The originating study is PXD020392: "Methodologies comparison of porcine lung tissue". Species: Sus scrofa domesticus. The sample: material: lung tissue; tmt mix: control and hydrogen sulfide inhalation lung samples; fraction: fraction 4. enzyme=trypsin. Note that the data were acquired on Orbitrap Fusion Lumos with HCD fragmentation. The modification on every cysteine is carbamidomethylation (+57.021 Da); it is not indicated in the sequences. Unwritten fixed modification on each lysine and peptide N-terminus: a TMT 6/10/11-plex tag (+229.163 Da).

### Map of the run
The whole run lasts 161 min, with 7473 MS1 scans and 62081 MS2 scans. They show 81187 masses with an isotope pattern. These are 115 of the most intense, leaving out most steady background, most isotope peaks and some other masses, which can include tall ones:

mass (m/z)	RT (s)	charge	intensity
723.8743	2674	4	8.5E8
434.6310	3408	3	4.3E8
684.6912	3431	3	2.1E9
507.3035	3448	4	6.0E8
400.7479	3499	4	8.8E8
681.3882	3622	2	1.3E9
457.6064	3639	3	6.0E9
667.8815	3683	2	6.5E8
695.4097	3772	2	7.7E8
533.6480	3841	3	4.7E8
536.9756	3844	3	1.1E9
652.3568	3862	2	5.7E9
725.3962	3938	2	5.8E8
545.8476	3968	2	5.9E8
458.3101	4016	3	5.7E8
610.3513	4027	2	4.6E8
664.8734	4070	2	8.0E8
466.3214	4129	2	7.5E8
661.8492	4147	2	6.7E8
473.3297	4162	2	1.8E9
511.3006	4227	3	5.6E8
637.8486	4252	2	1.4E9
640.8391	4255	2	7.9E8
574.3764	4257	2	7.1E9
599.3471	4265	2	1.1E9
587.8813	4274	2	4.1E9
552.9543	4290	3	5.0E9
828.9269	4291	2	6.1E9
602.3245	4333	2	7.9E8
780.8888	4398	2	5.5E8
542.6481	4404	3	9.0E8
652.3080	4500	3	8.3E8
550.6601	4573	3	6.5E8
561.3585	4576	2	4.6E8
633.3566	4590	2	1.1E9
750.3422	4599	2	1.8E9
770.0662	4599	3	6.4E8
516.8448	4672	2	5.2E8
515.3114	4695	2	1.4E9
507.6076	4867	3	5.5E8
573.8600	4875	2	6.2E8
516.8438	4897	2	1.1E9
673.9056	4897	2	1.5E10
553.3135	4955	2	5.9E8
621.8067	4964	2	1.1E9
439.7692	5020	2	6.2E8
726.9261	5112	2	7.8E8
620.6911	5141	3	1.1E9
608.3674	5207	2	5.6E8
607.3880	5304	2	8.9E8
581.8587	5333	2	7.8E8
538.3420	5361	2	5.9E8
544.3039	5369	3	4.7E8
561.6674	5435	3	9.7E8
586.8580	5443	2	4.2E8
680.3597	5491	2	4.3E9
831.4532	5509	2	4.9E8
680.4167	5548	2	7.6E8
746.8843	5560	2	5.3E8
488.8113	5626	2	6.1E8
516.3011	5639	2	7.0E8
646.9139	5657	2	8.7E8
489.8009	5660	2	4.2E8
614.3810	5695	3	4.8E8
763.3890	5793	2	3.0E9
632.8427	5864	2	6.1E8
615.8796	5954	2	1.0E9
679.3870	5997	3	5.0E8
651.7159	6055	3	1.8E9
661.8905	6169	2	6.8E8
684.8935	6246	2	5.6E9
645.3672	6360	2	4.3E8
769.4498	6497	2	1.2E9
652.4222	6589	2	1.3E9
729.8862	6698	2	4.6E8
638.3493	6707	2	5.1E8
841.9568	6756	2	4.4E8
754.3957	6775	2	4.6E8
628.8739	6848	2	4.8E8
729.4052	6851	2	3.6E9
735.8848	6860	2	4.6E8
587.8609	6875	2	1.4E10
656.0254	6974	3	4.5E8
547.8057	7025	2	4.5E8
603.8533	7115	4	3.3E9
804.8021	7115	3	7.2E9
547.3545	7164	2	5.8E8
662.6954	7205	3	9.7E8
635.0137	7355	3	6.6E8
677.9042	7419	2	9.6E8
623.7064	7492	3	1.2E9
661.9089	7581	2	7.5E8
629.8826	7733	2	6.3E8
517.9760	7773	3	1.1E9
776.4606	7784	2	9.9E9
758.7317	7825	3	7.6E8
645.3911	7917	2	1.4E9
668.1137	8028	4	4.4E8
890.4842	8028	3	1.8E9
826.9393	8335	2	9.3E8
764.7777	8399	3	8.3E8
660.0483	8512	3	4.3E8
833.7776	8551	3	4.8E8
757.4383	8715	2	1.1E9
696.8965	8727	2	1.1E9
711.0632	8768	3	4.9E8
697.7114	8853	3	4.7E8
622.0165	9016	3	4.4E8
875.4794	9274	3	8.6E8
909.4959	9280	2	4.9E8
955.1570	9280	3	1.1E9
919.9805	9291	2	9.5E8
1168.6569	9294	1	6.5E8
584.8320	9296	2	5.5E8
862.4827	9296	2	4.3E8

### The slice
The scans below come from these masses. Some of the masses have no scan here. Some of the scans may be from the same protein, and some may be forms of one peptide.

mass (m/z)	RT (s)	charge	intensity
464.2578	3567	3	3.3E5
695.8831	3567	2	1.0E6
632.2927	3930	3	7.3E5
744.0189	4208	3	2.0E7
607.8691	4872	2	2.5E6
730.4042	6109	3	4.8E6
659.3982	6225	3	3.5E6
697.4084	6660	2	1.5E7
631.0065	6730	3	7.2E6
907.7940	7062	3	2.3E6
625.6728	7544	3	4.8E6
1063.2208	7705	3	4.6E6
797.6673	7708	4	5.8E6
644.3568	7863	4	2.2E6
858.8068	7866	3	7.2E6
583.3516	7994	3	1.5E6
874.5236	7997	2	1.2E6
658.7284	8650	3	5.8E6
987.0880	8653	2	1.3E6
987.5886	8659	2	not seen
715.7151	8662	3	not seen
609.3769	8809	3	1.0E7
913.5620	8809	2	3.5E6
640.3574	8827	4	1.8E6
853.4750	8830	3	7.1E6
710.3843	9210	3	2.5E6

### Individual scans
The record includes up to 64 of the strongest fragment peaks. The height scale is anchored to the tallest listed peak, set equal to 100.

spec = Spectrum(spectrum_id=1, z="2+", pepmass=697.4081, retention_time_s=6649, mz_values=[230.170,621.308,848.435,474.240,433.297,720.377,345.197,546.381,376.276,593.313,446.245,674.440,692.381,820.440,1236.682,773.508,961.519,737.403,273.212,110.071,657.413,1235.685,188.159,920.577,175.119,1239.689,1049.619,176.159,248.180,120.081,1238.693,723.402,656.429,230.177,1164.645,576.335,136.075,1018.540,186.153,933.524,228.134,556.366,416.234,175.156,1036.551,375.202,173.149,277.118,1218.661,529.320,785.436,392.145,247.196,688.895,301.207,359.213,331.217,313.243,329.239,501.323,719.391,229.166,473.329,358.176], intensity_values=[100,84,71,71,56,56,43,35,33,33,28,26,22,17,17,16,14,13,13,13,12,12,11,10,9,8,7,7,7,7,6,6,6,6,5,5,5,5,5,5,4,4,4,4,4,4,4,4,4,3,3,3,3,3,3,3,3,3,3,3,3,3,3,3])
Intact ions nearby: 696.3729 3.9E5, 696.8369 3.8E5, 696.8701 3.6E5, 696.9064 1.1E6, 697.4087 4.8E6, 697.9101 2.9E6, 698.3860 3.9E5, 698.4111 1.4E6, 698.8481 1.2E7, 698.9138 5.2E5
Annotated peaks: 120.081 -> imm F | 228.134 -> internal VQ | 230.170 -> intact tag | 277.118 -> internal EF | 345.197 -> b(1)+ | 375.202 -> internal FVQ | 376.276 -> y(1)+ | 433.297 -> y(2)+ | 446.245 -> a(2)+ | 474.240 -> b(2)+ | 546.381 -> y(3)+ | 593.313 -> a(3)+ | 621.308 -> b(3)+ | 656.429 -> y(4)-H2O+ | 657.413 -> y(4)-NH3+ | 674.440 -> y(4)+ | 688.895 -> precursor-NH3++ | 692.381 -> a(4)+ | 720.377 -> b(4)+ | 773.508 -> y(5)+ | 820.440 -> a(5)+ | 848.435 -> b(5)+ | 920.577 -> y(6)+ | 933.524 -> a(6)+ | 961.519 -> b(6)+ | 1018.540 -> b(7)+ | 1049.619 -> y(7)+
Peptide candidates:
  DEFVQIGK	secure
From: BIG2 domain-containing protein (A0A4X1U4W2)

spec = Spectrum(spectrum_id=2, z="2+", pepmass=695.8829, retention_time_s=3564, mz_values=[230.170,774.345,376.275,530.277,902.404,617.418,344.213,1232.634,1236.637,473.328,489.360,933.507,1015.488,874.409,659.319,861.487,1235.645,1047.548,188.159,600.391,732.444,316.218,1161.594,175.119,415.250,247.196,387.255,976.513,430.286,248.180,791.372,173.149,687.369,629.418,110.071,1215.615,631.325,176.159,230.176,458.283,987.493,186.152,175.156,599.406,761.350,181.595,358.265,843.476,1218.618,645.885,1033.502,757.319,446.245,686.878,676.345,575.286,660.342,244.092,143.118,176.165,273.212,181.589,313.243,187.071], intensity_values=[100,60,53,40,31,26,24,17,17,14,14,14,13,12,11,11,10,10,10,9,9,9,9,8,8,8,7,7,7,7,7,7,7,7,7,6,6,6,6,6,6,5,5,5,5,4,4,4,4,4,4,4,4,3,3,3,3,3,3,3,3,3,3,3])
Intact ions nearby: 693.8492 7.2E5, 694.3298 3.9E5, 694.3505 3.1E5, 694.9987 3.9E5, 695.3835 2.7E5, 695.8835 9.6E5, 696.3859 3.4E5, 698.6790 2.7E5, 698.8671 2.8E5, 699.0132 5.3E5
Annotated peaks: 187.071 -> internal AD | 230.170 -> intact tag | 244.092 -> internal DQ | 316.218 -> a(1)+ | 344.213 -> b(1)+ | 358.265 -> y(1)-H2O+ | 376.275 -> y(1)+ | 387.255 -> a(2)+ | 415.250 -> b(2)+ | 489.360 -> y(2)+ | 530.277 -> b(3)+ | 599.406 -> y(3)-H2O+ | 600.391 -> y(3)-NH3+ | 617.418 -> y(3)+ | 631.325 -> a(4)+ | 659.319 -> b(4)+ | 686.878 -> precursor-H2O++ | 687.369 -> precursor-NH3++ | 732.444 -> y(4)+ | 757.319 -> b(5)-NH3+ | 774.345 -> b(5)+ | 843.476 -> y(5)-H2O+ | 861.487 -> y(5)+ | 874.409 -> a(6)+ | 902.404 -> b(6)+ | 976.513 -> y(6)+ | 987.493 -> a(7)+ | 1015.488 -> b(7)+ | 1047.548 -> y(7)+
Peptide candidates:
  NADEDQIK	secure
From: Interferon-stimulated protein 56 (IFIT1, J7FIC7)

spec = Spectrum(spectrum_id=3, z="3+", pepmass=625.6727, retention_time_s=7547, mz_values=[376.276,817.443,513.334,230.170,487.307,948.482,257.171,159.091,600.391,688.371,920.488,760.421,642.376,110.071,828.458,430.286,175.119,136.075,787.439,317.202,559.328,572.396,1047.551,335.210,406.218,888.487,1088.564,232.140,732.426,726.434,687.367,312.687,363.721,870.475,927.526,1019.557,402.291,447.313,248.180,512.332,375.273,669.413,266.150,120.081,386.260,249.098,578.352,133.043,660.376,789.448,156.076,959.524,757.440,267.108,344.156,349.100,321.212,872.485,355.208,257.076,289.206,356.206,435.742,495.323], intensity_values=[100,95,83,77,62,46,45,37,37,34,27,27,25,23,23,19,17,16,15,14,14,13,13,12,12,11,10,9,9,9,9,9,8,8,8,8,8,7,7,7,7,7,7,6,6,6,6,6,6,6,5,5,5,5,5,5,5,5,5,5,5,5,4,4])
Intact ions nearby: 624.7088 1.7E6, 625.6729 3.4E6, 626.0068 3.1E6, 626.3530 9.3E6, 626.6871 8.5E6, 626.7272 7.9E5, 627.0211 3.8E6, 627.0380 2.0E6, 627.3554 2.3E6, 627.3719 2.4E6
Annotated peaks: 110.071 -> imm H | 133.043 -> imm C(cam) | 159.091 -> imm W | 230.170 -> intact tag | 249.098 -> internal EH-H2O | 257.171 -> y(2)++ | 267.108 -> internal EH | 289.206 -> a(1)+ | 312.687 -> y(3)-H2O++ | 317.202 -> b(1)+ | 349.100 -> internal CGM | 376.276 -> y(1)+ | 402.291 -> a(2)+ | 406.218 -> y(4)-NH3++ | 430.286 -> b(2)+ | 487.307 -> b(3)+ | 495.323 -> y(2)-H2O+ | 513.334 -> y(2)+ | 572.396 -> a(4)+ | 600.391 -> b(4)+ | 642.376 -> y(3)+ | 732.426 -> a(5)+ | 760.421 -> b(5)+ | 789.448 -> a(6)+ | 817.443 -> b(6)+ | 828.458 -> y(4)+ | 920.488 -> a(7)+ | 927.526 -> y(5)+ | 948.482 -> b(7)+ | 1019.557 -> a(8)+ | 1047.551 -> b(8)+
Peptide candidates:
  SLGLCGMVWEHK	secure
From: Complement factor B (CFB, Q03710)
Another precursor seems to contribute: SLEEVTAEYIHK (3+), giving 559.328 -> b(3)+ | 688.371 -> b(4)+ | 787.439 -> b(5)+ | 888.487 -> b(6)+ | 959.524 -> b(7)+ | 1088.564 -> b(8)+

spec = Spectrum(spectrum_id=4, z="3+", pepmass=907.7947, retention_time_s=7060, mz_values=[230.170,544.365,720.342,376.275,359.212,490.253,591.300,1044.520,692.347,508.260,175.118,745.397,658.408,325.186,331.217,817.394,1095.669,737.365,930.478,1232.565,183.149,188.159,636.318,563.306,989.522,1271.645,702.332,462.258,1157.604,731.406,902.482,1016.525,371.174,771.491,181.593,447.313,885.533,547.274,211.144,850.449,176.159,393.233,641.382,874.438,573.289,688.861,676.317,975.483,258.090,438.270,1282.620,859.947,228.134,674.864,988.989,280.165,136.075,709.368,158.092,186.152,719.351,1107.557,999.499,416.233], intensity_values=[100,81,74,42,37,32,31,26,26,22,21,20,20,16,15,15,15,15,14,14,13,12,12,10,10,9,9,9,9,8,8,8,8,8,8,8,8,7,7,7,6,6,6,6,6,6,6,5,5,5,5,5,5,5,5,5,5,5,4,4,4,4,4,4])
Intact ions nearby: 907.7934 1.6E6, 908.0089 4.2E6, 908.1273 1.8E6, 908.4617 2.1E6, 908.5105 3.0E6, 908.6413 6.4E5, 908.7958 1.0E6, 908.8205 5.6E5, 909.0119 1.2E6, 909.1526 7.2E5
Annotated peaks: 136.075 -> imm Y | 158.092 -> y(1)-NH3+ | 175.118 -> y(1)+ | 230.170 -> intact tag | 371.174 -> internal PIC | 393.233 -> b(1)+ | 490.253 -> b(2)-H2O+ | 508.260 -> b(2)+ | 636.318 -> b(3)+ | 688.861 -> b(9)++ | 709.368 -> a(4)+ | 719.351 -> b(4)-H2O+ | 720.342 -> b(4)-NH3+ | 737.365 -> b(4)+ | 745.397 -> y(7)+ | 850.449 -> b(5)+ | 874.438 -> y(8)+ | 975.483 -> y(9)+ | 988.989 -> b(14)++ | 989.522 -> b(6)-NH3+ | 1107.557 -> y(19)++ | 1232.565 -> y(11)+
Peptide candidates:
  YDQTIRPICLPCTEGSNQALR	secure
From: Complement factor B (CFB, Q03710)
Another precursor seems to contribute: EMTEPLNLNPAK (2+), giving 376.275 -> y(1)+ | 447.313 -> y(2)+ | 544.365 -> y(3)+ | 591.300 -> b(3)+ | 658.408 -> y(4)+ | 771.491 -> y(5)+ | 817.394 -> b(5)+ | 885.533 -> y(6)+ | 930.478 -> b(6)+ | 1044.520 -> b(7)+ | 1095.669 -> y(8)+ | 1157.604 -> b(8)+ | 1271.645 -> b(9)+

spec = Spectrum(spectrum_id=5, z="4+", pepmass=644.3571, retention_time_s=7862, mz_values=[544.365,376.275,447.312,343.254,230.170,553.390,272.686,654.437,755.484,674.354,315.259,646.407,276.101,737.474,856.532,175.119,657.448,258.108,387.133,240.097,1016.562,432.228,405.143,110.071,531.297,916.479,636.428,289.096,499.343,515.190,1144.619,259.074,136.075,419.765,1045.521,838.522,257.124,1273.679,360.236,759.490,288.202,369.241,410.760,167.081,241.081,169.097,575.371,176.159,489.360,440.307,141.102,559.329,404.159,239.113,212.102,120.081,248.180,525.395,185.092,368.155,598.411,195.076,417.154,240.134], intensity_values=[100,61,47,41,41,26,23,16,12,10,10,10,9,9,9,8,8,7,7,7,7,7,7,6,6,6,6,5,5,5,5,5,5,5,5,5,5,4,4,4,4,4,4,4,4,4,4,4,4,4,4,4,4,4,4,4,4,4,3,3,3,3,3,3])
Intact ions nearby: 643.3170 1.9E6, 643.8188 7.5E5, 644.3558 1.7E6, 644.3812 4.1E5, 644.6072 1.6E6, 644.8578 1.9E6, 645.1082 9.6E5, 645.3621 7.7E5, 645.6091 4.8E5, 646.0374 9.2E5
Annotated peaks: 141.102 -> internal PA-CO | 169.097 -> internal PA | 230.170 -> intact tag | 240.097 -> internal QE-H2O | 257.124 -> internal QQ | 258.108 -> internal QE | 272.686 -> y(3)++ | 276.101 -> internal QM[Oxidation] | 289.096 -> internal CQ | 315.259 -> a(1)+ | 343.254 -> b(1)+ | 376.275 -> y(1)+ | 387.133 -> internal M[Oxidation]QE-H2O | 404.159 -> internal QQM[Oxidation] | 405.143 -> internal M[Oxidation]QE | 417.154 -> internal CQQ | 440.307 -> b(2)+ | 447.312 -> y(2)+ | 525.395 -> a(3)+ | 544.365 -> y(3)+ | 553.390 -> b(3)+ | 636.428 -> b(4)-H2O+ | 654.437 -> b(4)+ | 657.448 -> y(4)+ | 737.474 -> b(5)-H2O+ | 755.484 -> b(5)+ | 838.522 -> b(6)-H2O+ | 856.532 -> b(6)+ | 1016.562 -> b(7)+ | 1144.619 -> b(8)+
Peptide candidates:
  LPLTTTCQQQM[Oxidation]QELLPAK	secure
From: Complement factor B (CFB, Q03710)

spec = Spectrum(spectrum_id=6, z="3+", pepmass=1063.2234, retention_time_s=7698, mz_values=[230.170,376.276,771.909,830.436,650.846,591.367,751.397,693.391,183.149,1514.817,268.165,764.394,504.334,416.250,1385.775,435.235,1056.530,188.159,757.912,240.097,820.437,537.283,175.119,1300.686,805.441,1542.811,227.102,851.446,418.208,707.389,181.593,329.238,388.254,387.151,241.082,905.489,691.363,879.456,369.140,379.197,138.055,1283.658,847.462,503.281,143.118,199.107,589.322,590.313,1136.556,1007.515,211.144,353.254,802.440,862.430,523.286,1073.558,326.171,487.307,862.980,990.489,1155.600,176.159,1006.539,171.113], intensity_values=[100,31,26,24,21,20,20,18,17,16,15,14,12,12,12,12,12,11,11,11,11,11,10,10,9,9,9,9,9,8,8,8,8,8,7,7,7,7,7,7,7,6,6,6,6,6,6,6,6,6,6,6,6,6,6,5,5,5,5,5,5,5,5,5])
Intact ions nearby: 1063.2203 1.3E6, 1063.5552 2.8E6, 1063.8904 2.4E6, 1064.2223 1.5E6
Annotated peaks: 143.118 -> internal VA-CO | 171.113 -> internal VA | 183.149 -> internal PL-CO | 199.107 -> internal PE-CO | 211.144 -> internal PL | 227.102 -> internal PE | 230.170 -> intact tag | 268.165 -> internal PLG | 326.171 -> internal PEV | 369.140 -> internal EEQ-H2O | 376.276 -> y(1)+ | 387.151 -> internal EEQ | 388.254 -> a(1)+ | 416.250 -> b(1)+ | 487.307 -> y(2)-NH3+ | 503.281 -> b(2)+ | 504.334 -> y(2)+ | 537.283 -> b(7)++ | 590.313 -> b(3)+ | 591.367 -> y(3)+ | 650.846 -> b(10)++ | 691.363 -> b(4)+ | 707.389 -> b(11)++ | 751.397 -> y(4)+ | 771.909 -> b(12)++ | 820.437 -> b(13)++ | 830.436 -> b(5)-NH3+ | 847.462 -> b(5)+ | 862.430 -> y(5)-NH3+ | 879.456 -> y(5)+ | 905.489 -> b(15)++ | 990.489 -> y(6)-NH3+ | 1007.515 -> y(6)+ | 1056.530 -> b(7)-NH3+ | 1073.558 -> b(7)+ | 1136.556 -> y(7)+ | 1155.600 -> b(8)-NH3+ | 1283.658 -> b(10)-NH3+ | 1300.686 -> b(10)+ | 1514.817 -> a(12)+ | 1542.811 -> b(12)+
Peptide candidates:
  WSSTRPEVAGIEPLGLEEQQCSQK	secure
From: BIG2 domain-containing protein (A0A4X1U4W2)

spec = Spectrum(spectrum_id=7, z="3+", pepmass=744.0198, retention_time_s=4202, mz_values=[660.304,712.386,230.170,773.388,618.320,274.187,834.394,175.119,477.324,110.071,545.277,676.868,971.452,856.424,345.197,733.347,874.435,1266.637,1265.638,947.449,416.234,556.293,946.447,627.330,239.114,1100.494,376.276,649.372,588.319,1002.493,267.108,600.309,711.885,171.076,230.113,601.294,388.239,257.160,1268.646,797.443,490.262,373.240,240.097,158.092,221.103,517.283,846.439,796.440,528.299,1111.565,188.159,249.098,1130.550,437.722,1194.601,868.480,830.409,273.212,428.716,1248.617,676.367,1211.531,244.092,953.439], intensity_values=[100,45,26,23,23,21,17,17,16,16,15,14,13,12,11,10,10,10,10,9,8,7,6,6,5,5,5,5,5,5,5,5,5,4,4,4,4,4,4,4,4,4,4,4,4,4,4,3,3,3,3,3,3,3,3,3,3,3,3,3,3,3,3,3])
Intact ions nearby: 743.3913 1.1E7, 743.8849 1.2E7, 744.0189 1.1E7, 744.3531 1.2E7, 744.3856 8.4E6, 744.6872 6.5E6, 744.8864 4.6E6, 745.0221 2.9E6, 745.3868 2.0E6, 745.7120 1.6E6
Annotated peaks: 110.071 -> imm H | 158.092 -> y(1)-NH3+ | 175.119 -> y(1)+ | 221.103 -> internal HT-H2O | 230.113 -> internal TQ | 230.170 -> intact tag | 239.114 -> internal HT | 244.092 -> internal DQ | 249.098 -> internal EH-H2O | 257.160 -> y(2)-NH3+ | 267.108 -> internal EH | 274.187 -> y(2)+ | 345.197 -> b(1)+ | 388.239 -> a(2)+ | 416.234 -> b(2)+ | 490.262 -> y(4)+ | 517.283 -> a(3)+ | 545.277 -> b(3)+ | 600.309 -> y(5)-H2O+ | 601.294 -> y(5)-NH3+ | 618.320 -> y(5)+ | 660.304 -> b(4)+ | 733.347 -> y(6)+ | 773.388 -> b(5)+ | 834.394 -> y(7)+ | 846.439 -> a(6)+ | 856.424 -> b(6)-H2O+ | 874.435 -> b(6)+ | 953.439 -> y(8)-H2O+ | 971.452 -> y(8)+ | 1002.493 -> b(7)+ | 1100.494 -> y(9)+ | 1130.550 -> b(8)+ | 1211.531 -> y(10)-NH3+
Peptide candidates:
  DAEDLTQQEHTDQSEVR	secure
From: Interferon-stimulated protein 56 (IFIT1, J7FIC7)

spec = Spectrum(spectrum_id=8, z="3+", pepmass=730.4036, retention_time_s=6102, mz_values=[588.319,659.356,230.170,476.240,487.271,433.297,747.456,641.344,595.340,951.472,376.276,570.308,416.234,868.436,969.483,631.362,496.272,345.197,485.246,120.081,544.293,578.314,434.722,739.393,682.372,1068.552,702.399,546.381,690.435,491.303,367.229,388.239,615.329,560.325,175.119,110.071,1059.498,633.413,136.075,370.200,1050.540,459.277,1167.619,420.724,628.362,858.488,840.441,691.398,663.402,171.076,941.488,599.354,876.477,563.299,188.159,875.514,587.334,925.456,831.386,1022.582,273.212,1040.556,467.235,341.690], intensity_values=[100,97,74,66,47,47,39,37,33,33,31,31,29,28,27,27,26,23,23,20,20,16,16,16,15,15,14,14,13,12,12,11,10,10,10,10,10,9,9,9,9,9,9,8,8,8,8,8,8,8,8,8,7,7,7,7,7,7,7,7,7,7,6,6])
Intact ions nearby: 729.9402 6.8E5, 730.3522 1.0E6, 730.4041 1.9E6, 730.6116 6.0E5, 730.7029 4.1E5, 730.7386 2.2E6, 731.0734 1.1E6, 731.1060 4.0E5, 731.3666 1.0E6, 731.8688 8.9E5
Annotated peaks: 110.071 -> imm H | 120.081 -> imm F | 230.170 -> intact tag | 341.690 -> b(4)++ | 367.229 -> b(1)+ | 370.200 -> b(5)++ | 376.276 -> y(1)+ | 433.297 -> y(2)+ | 434.722 -> b(6)++ | 476.240 -> b(7)-H2O++ | 485.246 -> b(7)++ | 496.272 -> b(2)+ | 546.381 -> y(3)+ | 595.340 -> b(3)+ | 633.413 -> y(4)+ | 682.372 -> b(4)+ | 690.435 -> y(5)+ | 739.393 -> b(5)+ | 747.456 -> y(6)+ | 840.441 -> a(6)+ | 858.488 -> y(7)-NH3+ | 868.436 -> b(6)+ | 875.514 -> y(7)+ | 941.488 -> a(7)+ | 951.472 -> b(7)-H2O+ | 969.483 -> b(7)+ | 1022.582 -> y(8)+ | 1040.556 -> a(8)+ | 1050.540 -> b(8)-H2O+ | 1068.552 -> b(8)+ | 1167.619 -> b(9)+
Peptide candidates:
  HEVSGETVVFQGGSLGK	secure
From: Proteasome adapter and scaffold protein ECM29 (A0A8D1Y581)

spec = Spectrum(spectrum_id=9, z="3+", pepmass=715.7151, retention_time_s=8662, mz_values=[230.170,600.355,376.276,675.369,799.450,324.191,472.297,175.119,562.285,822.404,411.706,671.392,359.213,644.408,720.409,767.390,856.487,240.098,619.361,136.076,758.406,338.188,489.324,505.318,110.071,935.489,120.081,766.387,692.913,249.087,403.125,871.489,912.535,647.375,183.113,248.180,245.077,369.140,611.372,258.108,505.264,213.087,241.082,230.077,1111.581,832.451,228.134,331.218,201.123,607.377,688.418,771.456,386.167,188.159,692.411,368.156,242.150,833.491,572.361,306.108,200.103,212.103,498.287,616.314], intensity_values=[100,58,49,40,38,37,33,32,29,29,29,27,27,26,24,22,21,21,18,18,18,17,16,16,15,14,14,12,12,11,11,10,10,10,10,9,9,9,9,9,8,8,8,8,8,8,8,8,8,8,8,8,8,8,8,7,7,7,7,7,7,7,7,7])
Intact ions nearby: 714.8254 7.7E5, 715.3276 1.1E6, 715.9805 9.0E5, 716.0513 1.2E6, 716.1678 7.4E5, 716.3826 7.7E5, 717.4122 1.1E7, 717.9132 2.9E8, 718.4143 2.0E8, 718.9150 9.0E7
Annotated peaks: 136.076 -> imm Y | 230.170 -> intact tag | 376.276 -> y(1)+ | 498.287 -> b(4)-CH4SO+ | 505.264 -> b(3)+ | 505.318 -> y(2)+ | 562.285 -> b(4)+ | 611.372 -> b(5)-CH4SO+ | 619.361 -> y(3)+ | 647.375 -> a(5)+ | 675.369 -> b(5)+ | 720.409 -> y(4)+ | 758.406 -> b(6)-CH4SO+ | 822.404 -> b(6)+ | 833.491 -> y(5)+ | 871.489 -> b(7)-CH4SO+ | 935.489 -> b(7)+ | 1111.581 -> y(7)+
Peptide candidates:
  GAM[Oxidation]GIM[Oxidation]LVYDITNEK	secure
From: small monomeric GTPase (RAB8B, A0A0B8RVJ8)
Another precursor seems to contribute: ELQAQLQEQQVQVEMDM[Oxidation]SKPDLTAALR (5+), giving 175.119 -> y(1)+ | 472.297 -> b(2)+ | 600.355 -> b(3)+ | 644.408 -> y(6)+ | 671.392 -> b(4)+ | 799.450 -> b(5)+ | 856.487 -> y(8)+ | 912.535 -> b(6)+

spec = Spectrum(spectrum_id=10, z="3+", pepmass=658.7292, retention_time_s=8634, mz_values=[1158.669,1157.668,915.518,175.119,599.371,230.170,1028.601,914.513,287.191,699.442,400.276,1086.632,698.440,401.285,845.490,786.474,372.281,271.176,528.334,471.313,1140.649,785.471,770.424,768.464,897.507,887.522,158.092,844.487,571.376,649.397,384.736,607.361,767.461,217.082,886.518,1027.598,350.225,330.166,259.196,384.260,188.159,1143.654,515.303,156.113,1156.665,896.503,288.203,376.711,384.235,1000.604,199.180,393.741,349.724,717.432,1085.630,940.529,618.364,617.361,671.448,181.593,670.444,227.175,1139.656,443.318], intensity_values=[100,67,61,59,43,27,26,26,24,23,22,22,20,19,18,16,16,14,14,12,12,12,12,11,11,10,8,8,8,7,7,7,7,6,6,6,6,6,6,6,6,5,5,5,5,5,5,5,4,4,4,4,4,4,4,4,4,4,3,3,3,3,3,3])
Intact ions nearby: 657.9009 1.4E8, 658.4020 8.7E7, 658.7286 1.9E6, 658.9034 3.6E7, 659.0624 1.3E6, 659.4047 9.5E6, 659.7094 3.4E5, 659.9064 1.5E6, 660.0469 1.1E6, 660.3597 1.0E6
Annotated peaks: 230.170 -> intact tag | 372.281 -> a(2)+ | 400.276 -> b(2)+ | 515.303 -> b(3)+ | 607.361 -> y(4)+ | 770.424 -> b(6)+ | 940.529 -> b(8)+
Peptide candidates:
  AVDPSAVALVTLGSSK isolated at M+1	outside chance
  EVKMGARLLQDVR isolated at M+1	outside chance
From: BIG2 domain-containing protein (A0A4X1U4W2), if the peptide is right

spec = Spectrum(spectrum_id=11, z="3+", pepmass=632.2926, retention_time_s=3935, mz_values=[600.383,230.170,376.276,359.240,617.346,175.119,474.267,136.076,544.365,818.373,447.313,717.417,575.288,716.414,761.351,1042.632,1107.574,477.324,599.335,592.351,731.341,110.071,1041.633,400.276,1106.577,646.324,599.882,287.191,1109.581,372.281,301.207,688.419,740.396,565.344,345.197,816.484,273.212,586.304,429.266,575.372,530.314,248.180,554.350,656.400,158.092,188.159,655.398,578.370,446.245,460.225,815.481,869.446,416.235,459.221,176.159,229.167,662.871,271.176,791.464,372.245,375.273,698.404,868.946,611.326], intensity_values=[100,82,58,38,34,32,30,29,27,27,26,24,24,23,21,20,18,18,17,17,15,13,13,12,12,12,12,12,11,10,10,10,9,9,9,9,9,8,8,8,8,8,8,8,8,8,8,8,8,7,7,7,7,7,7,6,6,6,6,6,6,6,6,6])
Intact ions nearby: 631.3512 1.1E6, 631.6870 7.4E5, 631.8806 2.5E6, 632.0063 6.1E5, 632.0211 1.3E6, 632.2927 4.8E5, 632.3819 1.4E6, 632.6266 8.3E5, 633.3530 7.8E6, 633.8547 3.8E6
Annotated peaks: 110.071 -> imm H | 136.076 -> imm Y | 158.092 -> y(1)-NH3+ | 175.119 -> y(1)+ | 230.170 -> intact tag | 271.176 -> y(2)-NH3+ | 345.197 -> b(1)+ | 359.240 -> y(3)+ | 446.245 -> b(2)+ | 474.267 -> y(4)+ | 575.288 -> b(3)+ | 611.326 -> y(5)+ | 646.324 -> b(4)+ | 761.351 -> b(5)+ | 818.373 -> b(6)+
Peptide candidates:
  DTEADGYSDTHN[Deamidated]ALR	secure
From: BIG2 domain-containing protein (A0A4X1U4W2)

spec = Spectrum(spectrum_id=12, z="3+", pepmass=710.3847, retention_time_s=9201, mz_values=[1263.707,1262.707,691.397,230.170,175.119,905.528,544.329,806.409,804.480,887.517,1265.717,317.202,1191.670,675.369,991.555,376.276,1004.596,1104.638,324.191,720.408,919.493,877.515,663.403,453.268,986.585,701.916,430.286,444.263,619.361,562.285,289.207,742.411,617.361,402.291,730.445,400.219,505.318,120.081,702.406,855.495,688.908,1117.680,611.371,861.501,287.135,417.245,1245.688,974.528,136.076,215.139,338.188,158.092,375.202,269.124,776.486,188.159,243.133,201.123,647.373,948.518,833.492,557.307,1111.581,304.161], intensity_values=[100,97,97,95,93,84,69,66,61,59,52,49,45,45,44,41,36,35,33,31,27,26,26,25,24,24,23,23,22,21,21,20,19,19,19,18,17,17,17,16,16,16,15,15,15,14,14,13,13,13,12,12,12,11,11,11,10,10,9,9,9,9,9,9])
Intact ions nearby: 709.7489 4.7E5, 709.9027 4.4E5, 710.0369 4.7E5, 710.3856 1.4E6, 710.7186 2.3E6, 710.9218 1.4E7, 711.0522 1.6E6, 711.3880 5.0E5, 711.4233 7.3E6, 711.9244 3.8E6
Against scan 9, this peptide measures about 15.99 Da lighter. Shared peaks include scan 9's b(4)+, b(5)+, y(1)+, y(2)+, y(3)+, y(4)+, y(5)+ and y(7)+. Shifted by that mass: that scan's b(6)+ to 806.409, b(7)+ to 919.493.
Annotated peaks: 136.076 -> imm Y | 230.170 -> intact tag | 376.276 -> y(1)+ | 417.245 -> y(5)++ | 505.318 -> y(2)+ | 562.285 -> b(4)+ | 611.371 -> b(5)-CH4SO+ | 619.361 -> y(3)+ | 647.373 -> a(5)+ | 675.369 -> b(5)+ | 720.408 -> y(4)+ | 742.411 -> b(6)-CH4SO+ | 806.409 -> b(6)+ | 833.492 -> y(5)+ | 855.495 -> b(7)-CH4SO+ | 919.493 -> b(7)+ | 948.518 -> y(6)+ | 1111.581 -> y(7)+
Peptide candidates:
  GAM[Oxidation]GIMLVYDITNEK	secure
From: small monomeric GTPase (RAB8B, A0A0B8RVJ8)

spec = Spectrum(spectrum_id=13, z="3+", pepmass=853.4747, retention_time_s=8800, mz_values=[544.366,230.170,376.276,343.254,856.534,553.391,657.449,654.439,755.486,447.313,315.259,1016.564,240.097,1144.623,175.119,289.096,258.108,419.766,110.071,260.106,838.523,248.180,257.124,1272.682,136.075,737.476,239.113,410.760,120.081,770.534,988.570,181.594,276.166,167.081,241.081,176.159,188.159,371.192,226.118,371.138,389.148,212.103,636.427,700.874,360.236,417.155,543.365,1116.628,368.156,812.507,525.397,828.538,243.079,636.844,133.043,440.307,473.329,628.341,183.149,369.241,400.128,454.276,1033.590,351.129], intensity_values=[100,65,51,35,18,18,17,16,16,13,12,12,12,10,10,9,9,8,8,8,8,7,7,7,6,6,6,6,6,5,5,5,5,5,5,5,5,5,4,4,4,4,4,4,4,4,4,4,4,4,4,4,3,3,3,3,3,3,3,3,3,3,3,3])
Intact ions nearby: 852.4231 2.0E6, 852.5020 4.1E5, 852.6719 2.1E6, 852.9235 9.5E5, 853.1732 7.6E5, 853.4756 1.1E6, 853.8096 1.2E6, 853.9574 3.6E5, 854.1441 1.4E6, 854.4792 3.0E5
Relative to scan 5, this peptide measures about 16.00 Da lighter. Shared peaks include that scan's b(5)+, b(6)+, b(7)+, b(8)+, y(1)+, y(2)+, y(3)+ and y(4)+.
Annotated peaks: 133.043 -> imm C(cam) | 230.170 -> intact tag | 240.097 -> internal QE-H2O | 257.124 -> internal QQ | 258.108 -> internal QE | 260.106 -> internal QM | 289.096 -> internal CQ | 315.259 -> a(1)+ | 343.254 -> b(1)+ | 371.138 -> internal MQE-H2O | 371.192 -> internal QEL | 376.276 -> y(1)+ | 389.148 -> internal MQE | 417.155 -> internal CQQ | 440.307 -> b(2)+ | 447.313 -> y(2)+ | 525.397 -> a(3)+ | 544.366 -> y(3)+ | 553.391 -> b(3)+ | 636.427 -> b(4)-H2O+ | 654.439 -> b(4)+ | 657.449 -> y(4)+ | 737.476 -> b(5)-H2O+ | 755.486 -> b(5)+ | 770.534 -> y(5)+ | 828.538 -> a(6)+ | 838.523 -> b(6)-H2O+ | 856.534 -> b(6)+ | 988.570 -> a(7)+ | 1016.564 -> b(7)+ | 1116.628 -> a(8)+ | 1144.623 -> b(8)+ | 1272.682 -> b(9)+
Peptide candidates:
  LPLTTTCQQQMQELLPAK	secure
From: Complement factor B (CFB, Q03710)

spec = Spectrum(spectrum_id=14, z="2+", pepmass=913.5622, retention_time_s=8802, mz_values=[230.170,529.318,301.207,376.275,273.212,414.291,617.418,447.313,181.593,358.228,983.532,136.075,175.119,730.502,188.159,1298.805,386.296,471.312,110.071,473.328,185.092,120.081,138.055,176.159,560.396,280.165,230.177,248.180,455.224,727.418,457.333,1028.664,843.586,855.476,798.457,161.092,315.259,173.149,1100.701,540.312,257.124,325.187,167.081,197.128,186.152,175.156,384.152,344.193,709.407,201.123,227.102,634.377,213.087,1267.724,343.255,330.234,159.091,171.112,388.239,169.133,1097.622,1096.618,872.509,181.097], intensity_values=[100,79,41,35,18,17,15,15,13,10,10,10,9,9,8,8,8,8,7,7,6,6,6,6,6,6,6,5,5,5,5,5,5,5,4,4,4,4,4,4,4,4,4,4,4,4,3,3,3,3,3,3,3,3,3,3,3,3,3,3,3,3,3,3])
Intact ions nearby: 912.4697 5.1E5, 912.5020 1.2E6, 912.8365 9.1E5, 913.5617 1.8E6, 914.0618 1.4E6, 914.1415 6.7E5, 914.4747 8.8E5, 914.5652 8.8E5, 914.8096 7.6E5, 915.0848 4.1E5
Annotated peaks: 171.112 -> internal LG | 185.092 -> internal DP-CO | 213.087 -> internal DP | 230.170 -> intact tag | 257.124 -> internal AGQ | 273.212 -> a(1)+ | 301.207 -> b(1)+ | 376.275 -> y(1)+ | 386.296 -> a(2)+ | 414.291 -> b(2)+ | 447.313 -> y(2)+ | 455.224 -> internal PTAGQ | 529.318 -> b(3)+ | 560.396 -> y(3)+ | 617.418 -> y(4)+ | 709.407 -> b(5)-H2O+ | 727.418 -> b(5)+ | 730.502 -> y(5)+ | 798.457 -> b(6)+ | 843.586 -> y(6)+ | 855.476 -> b(7)+ | 983.532 -> b(8)+ | 1028.664 -> y(8)+ | 1096.618 -> b(9)+ | 1097.622 -> b(9)+ iso1
Peptide candidates:
  ALDPTAGQLLGLAK	secure
From: BIG2 domain-containing protein (A0A4X1U4W2)

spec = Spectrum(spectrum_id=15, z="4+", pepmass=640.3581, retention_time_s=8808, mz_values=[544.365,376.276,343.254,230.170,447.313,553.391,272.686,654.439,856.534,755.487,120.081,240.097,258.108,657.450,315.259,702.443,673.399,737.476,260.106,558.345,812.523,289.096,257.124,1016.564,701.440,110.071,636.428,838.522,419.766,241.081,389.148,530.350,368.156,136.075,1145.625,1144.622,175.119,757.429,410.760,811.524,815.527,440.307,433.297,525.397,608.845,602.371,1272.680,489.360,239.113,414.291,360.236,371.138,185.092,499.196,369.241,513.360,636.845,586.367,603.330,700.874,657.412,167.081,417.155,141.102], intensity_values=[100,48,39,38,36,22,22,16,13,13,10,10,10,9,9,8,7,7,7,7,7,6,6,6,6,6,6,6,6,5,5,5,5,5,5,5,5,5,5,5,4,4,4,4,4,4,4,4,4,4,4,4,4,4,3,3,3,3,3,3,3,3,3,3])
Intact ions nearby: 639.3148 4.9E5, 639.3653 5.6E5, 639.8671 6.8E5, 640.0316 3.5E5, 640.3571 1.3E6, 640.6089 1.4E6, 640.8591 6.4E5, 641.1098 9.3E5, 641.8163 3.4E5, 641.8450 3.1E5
Same neutral mass as scan 13, in a different charge state and at about the same time. Shared peaks include scan 13's b(6)+, b(7)+, b(8)+, b(9)+, y(1)+, y(2)+, y(3)+ and y(4)+.
Annotated peaks: 230.170 -> intact tag | 240.097 -> internal QE-H2O | 257.124 -> internal QQ | 258.108 -> internal QE | 260.106 -> internal QM | 272.686 -> y(3)++ | 289.096 -> internal CQ | 315.259 -> a(1)+ | 343.254 -> b(1)+ | 371.138 -> internal MQE-H2O | 376.276 -> y(1)+ | 389.148 -> internal MQE | 417.155 -> internal CQQ | 440.307 -> b(2)+ | 447.313 -> y(2)+ | 525.397 -> a(3)+ | 544.365 -> y(3)+ | 553.391 -> b(3)+ | 636.428 -> b(4)-H2O+ | 654.439 -> b(4)+ | 657.450 -> y(4)+ | 737.476 -> b(5)-H2O+ | 755.487 -> b(5)+ | 838.522 -> b(6)-H2O+ | 856.534 -> b(6)+ | 1016.564 -> b(7)+ | 1144.622 -> b(8)+ | 1145.625 -> b(8)+ iso1 | 1272.680 -> b(9)+
Peptide candidates:
  LPLTTTCQQQMQELLPAK	secure
From: Complement factor B (CFB, Q03710)

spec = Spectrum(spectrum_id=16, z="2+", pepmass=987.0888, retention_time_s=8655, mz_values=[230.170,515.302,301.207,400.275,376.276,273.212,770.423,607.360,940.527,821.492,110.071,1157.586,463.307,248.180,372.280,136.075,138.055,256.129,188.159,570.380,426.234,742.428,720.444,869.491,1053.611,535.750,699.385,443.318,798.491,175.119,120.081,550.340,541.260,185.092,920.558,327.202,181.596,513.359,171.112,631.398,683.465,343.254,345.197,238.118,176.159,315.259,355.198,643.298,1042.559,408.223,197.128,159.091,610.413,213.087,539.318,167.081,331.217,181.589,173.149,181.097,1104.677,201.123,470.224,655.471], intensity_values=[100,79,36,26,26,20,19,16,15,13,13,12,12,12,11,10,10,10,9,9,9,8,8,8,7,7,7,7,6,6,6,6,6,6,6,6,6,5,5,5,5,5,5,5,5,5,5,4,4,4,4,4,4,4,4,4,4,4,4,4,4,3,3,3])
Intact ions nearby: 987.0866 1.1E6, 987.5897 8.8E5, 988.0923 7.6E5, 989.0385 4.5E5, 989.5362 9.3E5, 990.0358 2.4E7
Annotated peaks: 167.081 -> internal PS-H2O | 171.112 -> internal AV | 185.092 -> internal PS | 201.123 -> internal VT | 213.087 -> internal DP | 230.170 -> intact tag | 238.118 -> internal PSA-H2O | 256.129 -> internal PSA | 273.212 -> a(1)+ | 301.207 -> b(1)+ | 355.198 -> internal PSAV | 372.280 -> a(2)+ | 376.276 -> y(1)+ | 400.275 -> b(2)+ | 426.234 -> internal PSAVA | 463.307 -> y(2)+ | 515.302 -> b(3)+ | 539.318 -> internal PSAVAL | 550.340 -> y(3)+ | 607.360 -> y(4)+ | 699.385 -> b(5)+ | 720.444 -> y(5)+ | 742.428 -> a(6)+ | 770.423 -> b(6)+ | 821.492 -> y(6)+ | 869.491 -> b(7)+ | 920.558 -> y(7)+ | 940.527 -> b(8)+ | 1053.611 -> b(9)+ | 1104.677 -> y(9)+
Peptide candidates:
  AVDPSAVALVTLGSSK	secure
From: BIG2 domain-containing protein (A0A4X1U4W2)

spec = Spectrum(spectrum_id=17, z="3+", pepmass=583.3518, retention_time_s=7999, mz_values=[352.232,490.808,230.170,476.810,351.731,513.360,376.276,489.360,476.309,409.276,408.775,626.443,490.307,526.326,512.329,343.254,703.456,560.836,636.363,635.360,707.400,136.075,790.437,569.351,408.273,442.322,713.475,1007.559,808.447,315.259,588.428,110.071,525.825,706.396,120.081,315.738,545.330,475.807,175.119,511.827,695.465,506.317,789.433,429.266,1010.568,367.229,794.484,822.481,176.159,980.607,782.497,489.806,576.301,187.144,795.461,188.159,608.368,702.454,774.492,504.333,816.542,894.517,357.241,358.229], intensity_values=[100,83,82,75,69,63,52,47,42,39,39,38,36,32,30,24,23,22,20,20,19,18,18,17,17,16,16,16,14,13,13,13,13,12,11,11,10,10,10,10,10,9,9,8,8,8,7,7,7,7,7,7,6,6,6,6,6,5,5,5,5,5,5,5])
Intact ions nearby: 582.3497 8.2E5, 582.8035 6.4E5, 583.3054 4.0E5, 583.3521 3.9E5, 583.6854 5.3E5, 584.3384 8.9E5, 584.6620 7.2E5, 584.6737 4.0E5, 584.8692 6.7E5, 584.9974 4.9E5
Annotated peaks: 230.170 -> intact tag | 315.259 -> a(1)+ | 343.254 -> b(1)+ | 352.232 -> y(4)++ | 376.276 -> y(1)+ | 429.266 -> y(6)-H2O++ | 442.322 -> b(2)+ | 489.360 -> y(2)+ | 513.360 -> b(3)+ | 588.428 -> y(3)+ | 626.443 -> b(4)+ | 695.465 -> b(5)-H2O+ | 703.456 -> y(4)+ | 713.475 -> b(5)+ | 774.492 -> y(5)+
Peptide candidates:
  IVAISCTADVLK	secure
From: Proteasome adapter and scaffold protein ECM29 (A0A8D1Y581)

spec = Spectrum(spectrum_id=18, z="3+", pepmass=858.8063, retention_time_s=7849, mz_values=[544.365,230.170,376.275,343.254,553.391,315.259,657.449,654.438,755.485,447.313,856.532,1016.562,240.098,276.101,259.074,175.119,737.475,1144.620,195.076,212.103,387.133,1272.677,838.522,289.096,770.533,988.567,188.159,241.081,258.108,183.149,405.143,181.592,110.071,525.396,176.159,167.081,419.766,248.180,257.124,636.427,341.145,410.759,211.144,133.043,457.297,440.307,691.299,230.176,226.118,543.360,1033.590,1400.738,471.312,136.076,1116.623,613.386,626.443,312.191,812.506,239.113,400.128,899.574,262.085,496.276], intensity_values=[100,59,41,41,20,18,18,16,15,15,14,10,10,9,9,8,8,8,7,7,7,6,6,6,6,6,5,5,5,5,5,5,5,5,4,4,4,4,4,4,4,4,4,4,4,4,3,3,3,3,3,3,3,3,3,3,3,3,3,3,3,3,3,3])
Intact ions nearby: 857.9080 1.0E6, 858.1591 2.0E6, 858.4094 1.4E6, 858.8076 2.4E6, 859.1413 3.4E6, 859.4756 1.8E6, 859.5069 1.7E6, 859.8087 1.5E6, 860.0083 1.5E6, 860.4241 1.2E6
Same neutral mass as scan 5, in a different charge state and at about the same time. Shared peaks include that scan's b(5)+, b(6)+, b(7)+, b(8)+, y(1)+, y(2)+, y(3)+ and y(4)+.
Annotated peaks: 133.043 -> imm C(cam) | 183.149 -> internal PL-CO | 211.144 -> internal PL | 230.170 -> intact tag | 240.098 -> internal QE-H2O | 257.124 -> internal QQ | 258.108 -> internal QE | 262.085 -> internal TC | 276.101 -> internal QM[Oxidation] | 289.096 -> internal CQ | 312.191 -> internal PLT | 315.259 -> a(1)+ | 343.254 -> b(1)+ | 376.275 -> y(1)+ | 387.133 -> internal M[Oxidation]QE-H2O | 405.143 -> internal M[Oxidation]QE | 440.307 -> b(2)+ | 447.313 -> y(2)+ | 525.396 -> a(3)+ | 544.365 -> y(3)+ | 553.391 -> b(3)+ | 626.443 -> a(4)+ | 636.427 -> b(4)-H2O+ | 654.438 -> b(4)+ | 657.449 -> y(4)+ | 737.475 -> b(5)-H2O+ | 755.485 -> b(5)+ | 770.533 -> y(5)+ | 838.522 -> b(6)-H2O+ | 856.532 -> b(6)+ | 899.574 -> y(6)+ | 988.567 -> a(7)+ | 1016.562 -> b(7)+ | 1116.623 -> a(8)+ | 1144.620 -> b(8)+ | 1272.677 -> b(9)+ | 1400.738 -> b(10)+
Peptide candidates:
  LPLTTTCQQQM[Oxidation]QELLPAK	secure
From: Complement factor B (CFB, Q03710)

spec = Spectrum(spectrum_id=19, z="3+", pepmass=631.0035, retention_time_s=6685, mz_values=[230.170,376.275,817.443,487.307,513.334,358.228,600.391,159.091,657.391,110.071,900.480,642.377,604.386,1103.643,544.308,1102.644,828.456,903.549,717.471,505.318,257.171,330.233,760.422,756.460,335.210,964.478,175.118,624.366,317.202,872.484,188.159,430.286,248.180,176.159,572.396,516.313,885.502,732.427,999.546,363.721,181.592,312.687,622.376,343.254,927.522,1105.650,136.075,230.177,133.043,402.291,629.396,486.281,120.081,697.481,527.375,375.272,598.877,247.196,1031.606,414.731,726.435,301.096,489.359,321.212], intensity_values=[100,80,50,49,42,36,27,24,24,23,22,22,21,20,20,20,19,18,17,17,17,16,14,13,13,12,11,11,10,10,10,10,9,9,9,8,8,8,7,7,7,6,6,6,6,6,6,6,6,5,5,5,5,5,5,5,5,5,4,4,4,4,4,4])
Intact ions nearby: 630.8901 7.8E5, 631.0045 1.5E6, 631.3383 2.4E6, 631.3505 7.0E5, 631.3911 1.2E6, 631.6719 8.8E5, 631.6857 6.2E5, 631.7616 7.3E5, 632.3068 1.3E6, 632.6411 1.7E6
Relative to scan 3, the neutral mass is about 15.99 Da heavier. Shared peaks include scan 3's b(5)+, b(6)+, y(1)+, y(2)+, y(2)++, y(3)+, y(4)+ and y(5)+. Shifted by that mass: that scan's b(7)+ to 964.478.
Annotated peaks: 110.071 -> imm H | 133.043 -> imm C(cam) | 159.091 -> imm W | 230.170 -> intact tag | 257.171 -> y(2)++ | 312.687 -> y(3)-H2O++ | 317.202 -> b(1)+ | 376.275 -> y(1)+ | 402.291 -> a(2)+ | 414.731 -> y(4)++ | 430.286 -> b(2)+ | 487.307 -> b(3)+ | 513.334 -> y(2)+ | 572.396 -> a(4)+ | 600.391 -> b(4)+ | 624.366 -> y(3)-H2O+ | 642.377 -> y(3)+ | 732.427 -> a(5)+ | 760.422 -> b(5)+ | 817.443 -> b(6)+ | 828.456 -> y(4)+ | 900.480 -> b(7)-CH4SO+ | 927.522 -> y(5)+ | 964.478 -> b(7)+ | 999.546 -> b(8)-CH4SO+
Peptide candidates:
  SLGLCGM[Oxidation]VWEHK	secure
From: Complement factor B (CFB, Q03710)

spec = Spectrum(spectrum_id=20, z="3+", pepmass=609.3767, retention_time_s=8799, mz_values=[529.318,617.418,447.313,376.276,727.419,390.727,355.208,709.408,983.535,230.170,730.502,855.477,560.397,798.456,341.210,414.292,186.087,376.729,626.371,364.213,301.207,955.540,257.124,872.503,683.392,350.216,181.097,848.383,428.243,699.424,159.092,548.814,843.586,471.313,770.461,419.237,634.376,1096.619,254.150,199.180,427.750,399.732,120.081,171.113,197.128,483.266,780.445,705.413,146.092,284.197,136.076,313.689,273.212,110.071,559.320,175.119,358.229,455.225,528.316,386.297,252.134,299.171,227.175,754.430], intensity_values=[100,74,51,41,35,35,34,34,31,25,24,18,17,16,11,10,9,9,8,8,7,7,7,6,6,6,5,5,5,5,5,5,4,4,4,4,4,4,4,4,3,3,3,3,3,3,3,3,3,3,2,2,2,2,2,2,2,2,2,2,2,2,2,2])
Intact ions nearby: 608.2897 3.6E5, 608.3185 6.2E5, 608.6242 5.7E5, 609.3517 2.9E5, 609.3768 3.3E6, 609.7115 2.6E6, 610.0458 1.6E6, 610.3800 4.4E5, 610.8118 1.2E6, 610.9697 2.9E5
The same neutral mass as scan 14, in a different charge state and at about the same time. Recurring here: scan 14's b(8)+, b(9)+, y(1)+, y(2)+, y(3)+, y(4)+, y(5)+ and y(6)+.
Annotated peaks: 171.113 -> internal LG | 186.087 -> internal GQ | 199.180 -> internal LL-CO | 227.175 -> internal LL | 230.170 -> intact tag | 257.124 -> internal AGQ | 273.212 -> a(1)+ | 284.197 -> internal LLG | 299.171 -> internal GQL | 301.207 -> b(1)+ | 376.276 -> y(1)+ | 386.297 -> a(2)+ | 414.292 -> b(2)+ | 447.313 -> y(2)+ | 455.225 -> internal PTAGQ | 529.318 -> b(3)+ | 560.397 -> y(3)+ | 617.418 -> y(4)+ | 626.371 -> b(4)+ | 699.424 -> a(5)+ | 709.408 -> b(5)-H2O+ | 727.419 -> b(5)+ | 730.502 -> y(5)+ | 770.461 -> a(6)+ | 780.445 -> b(6)-H2O+ | 798.456 -> b(6)+ | 843.586 -> y(6)+ | 855.477 -> b(7)+ | 955.540 -> a(8)+ | 983.535 -> b(8)+ | 1096.619 -> b(9)+
Peptide candidates:
  ALDPTAGQLLGLAK	secure
From: BIG2 domain-containing protein (A0A4X1U4W2)

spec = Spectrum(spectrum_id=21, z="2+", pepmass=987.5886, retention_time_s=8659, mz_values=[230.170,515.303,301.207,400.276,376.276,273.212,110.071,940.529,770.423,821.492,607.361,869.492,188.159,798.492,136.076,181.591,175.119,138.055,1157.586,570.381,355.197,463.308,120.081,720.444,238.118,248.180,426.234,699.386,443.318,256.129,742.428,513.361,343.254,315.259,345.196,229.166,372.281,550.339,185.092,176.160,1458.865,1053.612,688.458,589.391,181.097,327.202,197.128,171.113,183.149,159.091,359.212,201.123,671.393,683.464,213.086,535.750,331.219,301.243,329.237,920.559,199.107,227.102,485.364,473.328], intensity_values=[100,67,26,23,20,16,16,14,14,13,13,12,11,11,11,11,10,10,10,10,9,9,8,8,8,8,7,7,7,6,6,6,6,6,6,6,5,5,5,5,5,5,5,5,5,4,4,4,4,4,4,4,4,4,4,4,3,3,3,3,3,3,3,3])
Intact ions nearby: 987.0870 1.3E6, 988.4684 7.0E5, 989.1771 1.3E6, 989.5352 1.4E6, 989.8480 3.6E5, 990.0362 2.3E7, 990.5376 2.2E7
Annotated peaks: 171.113 -> internal AV | 185.092 -> internal PS | 201.123 -> internal VT | 213.086 -> internal DP | 230.170 -> intact tag | 238.118 -> internal PSA-H2O | 256.129 -> internal PSA | 273.212 -> a(1)+ | 301.207 -> b(1)+ | 355.197 -> internal PSAV | 372.281 -> a(2)+ | 376.276 -> y(1)+ | 400.276 -> b(2)+ | 426.234 -> internal PSAVA | 463.308 -> y(2)+ | 515.303 -> b(3)+ | 550.339 -> y(3)+ | 607.361 -> y(4)+ | 671.393 -> a(5)+ | 699.386 -> b(5)+ | 720.444 -> y(5)+ | 742.428 -> a(6)+ | 770.423 -> b(6)+ | 821.492 -> y(6)+ | 869.492 -> b(7)+ | 920.559 -> y(7)+ | 940.529 -> b(8)+ | 1053.612 -> b(9)+ | 1458.865 -> y(13)+
Peptide candidates:
  AVDPSAVALVTLGSSK isolated at M+1	secure
From: BIG2 domain-containing protein (A0A4X1U4W2)

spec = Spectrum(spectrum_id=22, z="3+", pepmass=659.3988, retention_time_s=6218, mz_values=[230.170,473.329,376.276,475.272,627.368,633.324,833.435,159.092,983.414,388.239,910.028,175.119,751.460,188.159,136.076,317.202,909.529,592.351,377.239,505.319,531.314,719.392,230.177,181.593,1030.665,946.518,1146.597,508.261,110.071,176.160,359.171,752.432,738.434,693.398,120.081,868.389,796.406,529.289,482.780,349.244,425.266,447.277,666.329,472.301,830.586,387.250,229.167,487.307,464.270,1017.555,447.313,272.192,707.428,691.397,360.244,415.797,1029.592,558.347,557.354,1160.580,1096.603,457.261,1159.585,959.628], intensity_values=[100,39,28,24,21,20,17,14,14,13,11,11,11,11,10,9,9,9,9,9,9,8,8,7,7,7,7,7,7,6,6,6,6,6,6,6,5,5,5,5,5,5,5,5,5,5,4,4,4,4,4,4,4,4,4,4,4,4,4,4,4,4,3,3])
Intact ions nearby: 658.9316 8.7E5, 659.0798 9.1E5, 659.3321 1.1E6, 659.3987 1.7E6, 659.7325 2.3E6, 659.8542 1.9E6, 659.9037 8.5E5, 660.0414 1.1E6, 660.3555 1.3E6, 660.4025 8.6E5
Annotated peaks: 120.081 -> imm F | 230.170 -> intact tag | 317.202 -> b(1)+ | 359.171 -> internal PFN | 360.244 -> a(2)+ | 376.276 -> y(1)+ | 388.239 -> b(2)+ | 415.797 -> y(3)++ | 447.277 -> a(3)+ | 457.261 -> b(3)-H2O+ | 473.329 -> y(2)+ | 475.272 -> b(3)+ | 558.347 -> internal AEK | 691.397 -> a(5)+ | 719.392 -> b(5)+ | 751.460 -> y(9)++ | 752.432 -> b(10)++ | 830.586 -> y(3)+ | 833.435 -> b(6)+ | 946.518 -> b(7)+ | 959.628 -> y(4)+ | 1017.555 -> b(8)+ | 1030.665 -> y(5)+ | 1146.597 -> b(9)+
Peptide candidates:
  SASPFNLAEKPK	secure
From: Proteasome adapter and scaffold protein ECM29 (A0A8D1Y581)
Another precursor seems to contribute: YDTGSDDWDTSEK (3+), giving 505.319 -> y(2)+ | 508.261 -> b(2)+ | 592.351 -> y(3)+ | 666.329 -> b(4)+ | 693.398 -> y(4)+ | 868.389 -> b(6)+ | 983.414 -> b(7)+

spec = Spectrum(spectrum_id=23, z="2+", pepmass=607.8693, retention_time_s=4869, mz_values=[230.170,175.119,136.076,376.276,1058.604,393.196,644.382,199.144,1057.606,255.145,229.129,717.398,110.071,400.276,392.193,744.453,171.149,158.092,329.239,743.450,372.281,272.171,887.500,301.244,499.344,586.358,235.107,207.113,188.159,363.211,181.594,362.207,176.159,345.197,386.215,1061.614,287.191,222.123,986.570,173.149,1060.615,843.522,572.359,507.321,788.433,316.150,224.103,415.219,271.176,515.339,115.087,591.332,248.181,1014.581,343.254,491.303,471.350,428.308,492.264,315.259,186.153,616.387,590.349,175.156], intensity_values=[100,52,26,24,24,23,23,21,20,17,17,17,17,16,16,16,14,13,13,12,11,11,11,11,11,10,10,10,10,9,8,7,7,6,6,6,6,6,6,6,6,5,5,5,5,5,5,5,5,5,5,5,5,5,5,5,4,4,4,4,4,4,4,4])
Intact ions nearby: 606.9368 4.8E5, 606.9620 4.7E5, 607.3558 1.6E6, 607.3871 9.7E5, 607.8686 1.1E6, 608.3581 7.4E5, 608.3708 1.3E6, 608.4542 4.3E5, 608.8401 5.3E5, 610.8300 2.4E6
Annotated peaks: 158.092 -> y(1)-NH3+ | 175.119 -> y(1)+ | 230.170 -> intact tag | 255.145 -> y(2)-NH3+ | 272.171 -> y(2)+ | 301.244 -> a(1)+ | 316.150 -> internal VSE | 329.239 -> b(1)+ | 415.219 -> internal VSEV | 428.308 -> b(2)+ | 515.339 -> b(3)+ | 616.387 -> a(4)+ | 644.382 -> b(4)+ | 743.450 -> b(5)+
Peptide candidates:
  VVSEVVTPR	secure
From: Complement factor B (CFB, Q03710)

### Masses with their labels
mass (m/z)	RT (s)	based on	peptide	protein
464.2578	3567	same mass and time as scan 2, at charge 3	NADEDQIK	IFIT1
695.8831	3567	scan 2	NADEDQIK	IFIT1
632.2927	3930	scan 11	DTEADGYSDTHN[Deamidated]ALR	BIG2 domain-containing protein (A0A4X1U4W2)
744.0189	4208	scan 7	DAEDLTQQEHTDQSEVR	IFIT1
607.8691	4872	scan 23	VVSEVVTPR	CFB
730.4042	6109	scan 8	HEVSGETVVFQGGSLGK	Proteasome adapter and scaffold protein ECM29 (A0A8D1Y581)
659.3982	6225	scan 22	SASPFNLAEKPK	Proteasome adapter and scaffold protein ECM29 (A0A8D1Y581)
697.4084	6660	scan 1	DEFVQIGK	BIG2 domain-containing protein (A0A4X1U4W2)
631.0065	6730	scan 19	SLGLCGM[Oxidation]VWEHK	CFB
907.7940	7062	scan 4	YDQTIRPICLPCTEGSNQALR	CFB
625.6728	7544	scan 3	SLGLCGMVWEHK	CFB
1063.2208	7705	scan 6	WSSTRPEVAGIEPLGLEEQQCSQK	BIG2 domain-containing protein (A0A4X1U4W2)
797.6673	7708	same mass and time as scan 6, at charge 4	WSSTRPEVAGIEPLGLEEQQCSQK	BIG2 domain-containing protein (A0A4X1U4W2)
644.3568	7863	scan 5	LPLTTTCQQQM[Oxidation]QELLPAK	CFB
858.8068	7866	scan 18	LPLTTTCQQQM[Oxidation]QELLPAK	CFB
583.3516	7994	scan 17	IVAISCTADVLK	Proteasome adapter and scaffold protein ECM29 (A0A8D1Y581)
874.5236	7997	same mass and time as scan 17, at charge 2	IVAISCTADVLK	Proteasome adapter and scaffold protein ECM29 (A0A8D1Y581)
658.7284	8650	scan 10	AVDPSAVALVTLGSSK isolated at M+1 (only a guess)	BIG2 domain-containing protein (A0A4X1U4W2), if the peptide is right
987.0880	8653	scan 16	AVDPSAVALVTLGSSK	BIG2 domain-containing protein (A0A4X1U4W2)
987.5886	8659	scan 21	AVDPSAVALVTLGSSK isolated at M+1	BIG2 domain-containing protein (A0A4X1U4W2)
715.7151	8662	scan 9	GAM[Oxidation]GIM[Oxidation]LVYDITNEK	RAB8B
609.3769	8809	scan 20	ALDPTAGQLLGLAK	BIG2 domain-containing protein (A0A4X1U4W2)
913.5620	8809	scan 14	ALDPTAGQLLGLAK	BIG2 domain-containing protein (A0A4X1U4W2)
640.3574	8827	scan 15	LPLTTTCQQQMQELLPAK	CFB
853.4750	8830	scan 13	LPLTTTCQQQMQELLPAK	CFB
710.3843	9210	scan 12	GAM[Oxidation]GIMLVYDITNEK	RAB8B

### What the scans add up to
- Scans 1, 6, 11, 14, 16, 20 and 21: 5 peptides of BIG2 domain-containing protein (A0A4X1U4W2). These scans cover residues 58-81, 166-180, 647-662, 1260-1273 and 1431-1438 of its 1927 residues. Scan 10 may belong here too.
- Scans 2 and 7: 2 peptides of Interferon-stimulated protein 56 (IFIT1, J7FIC7). These scans cover residues 4-11 and 77-93 of its 478 residues.
- Scans 3, 4, 5, 13, 15, 18, 19 and 23: 4 peptides of Complement factor B (CFB, Q03710). These scans cover residues 474-485, 588-626 and 675-683 of its 765 residues.
- Scans 8, 17 and 22: 3 peptides of Proteasome adapter and scaffold protein ECM29 (A0A8D1Y581). These scans cover residues 157-168, 1044-1060 and 1637-1648 of its 1849 residues.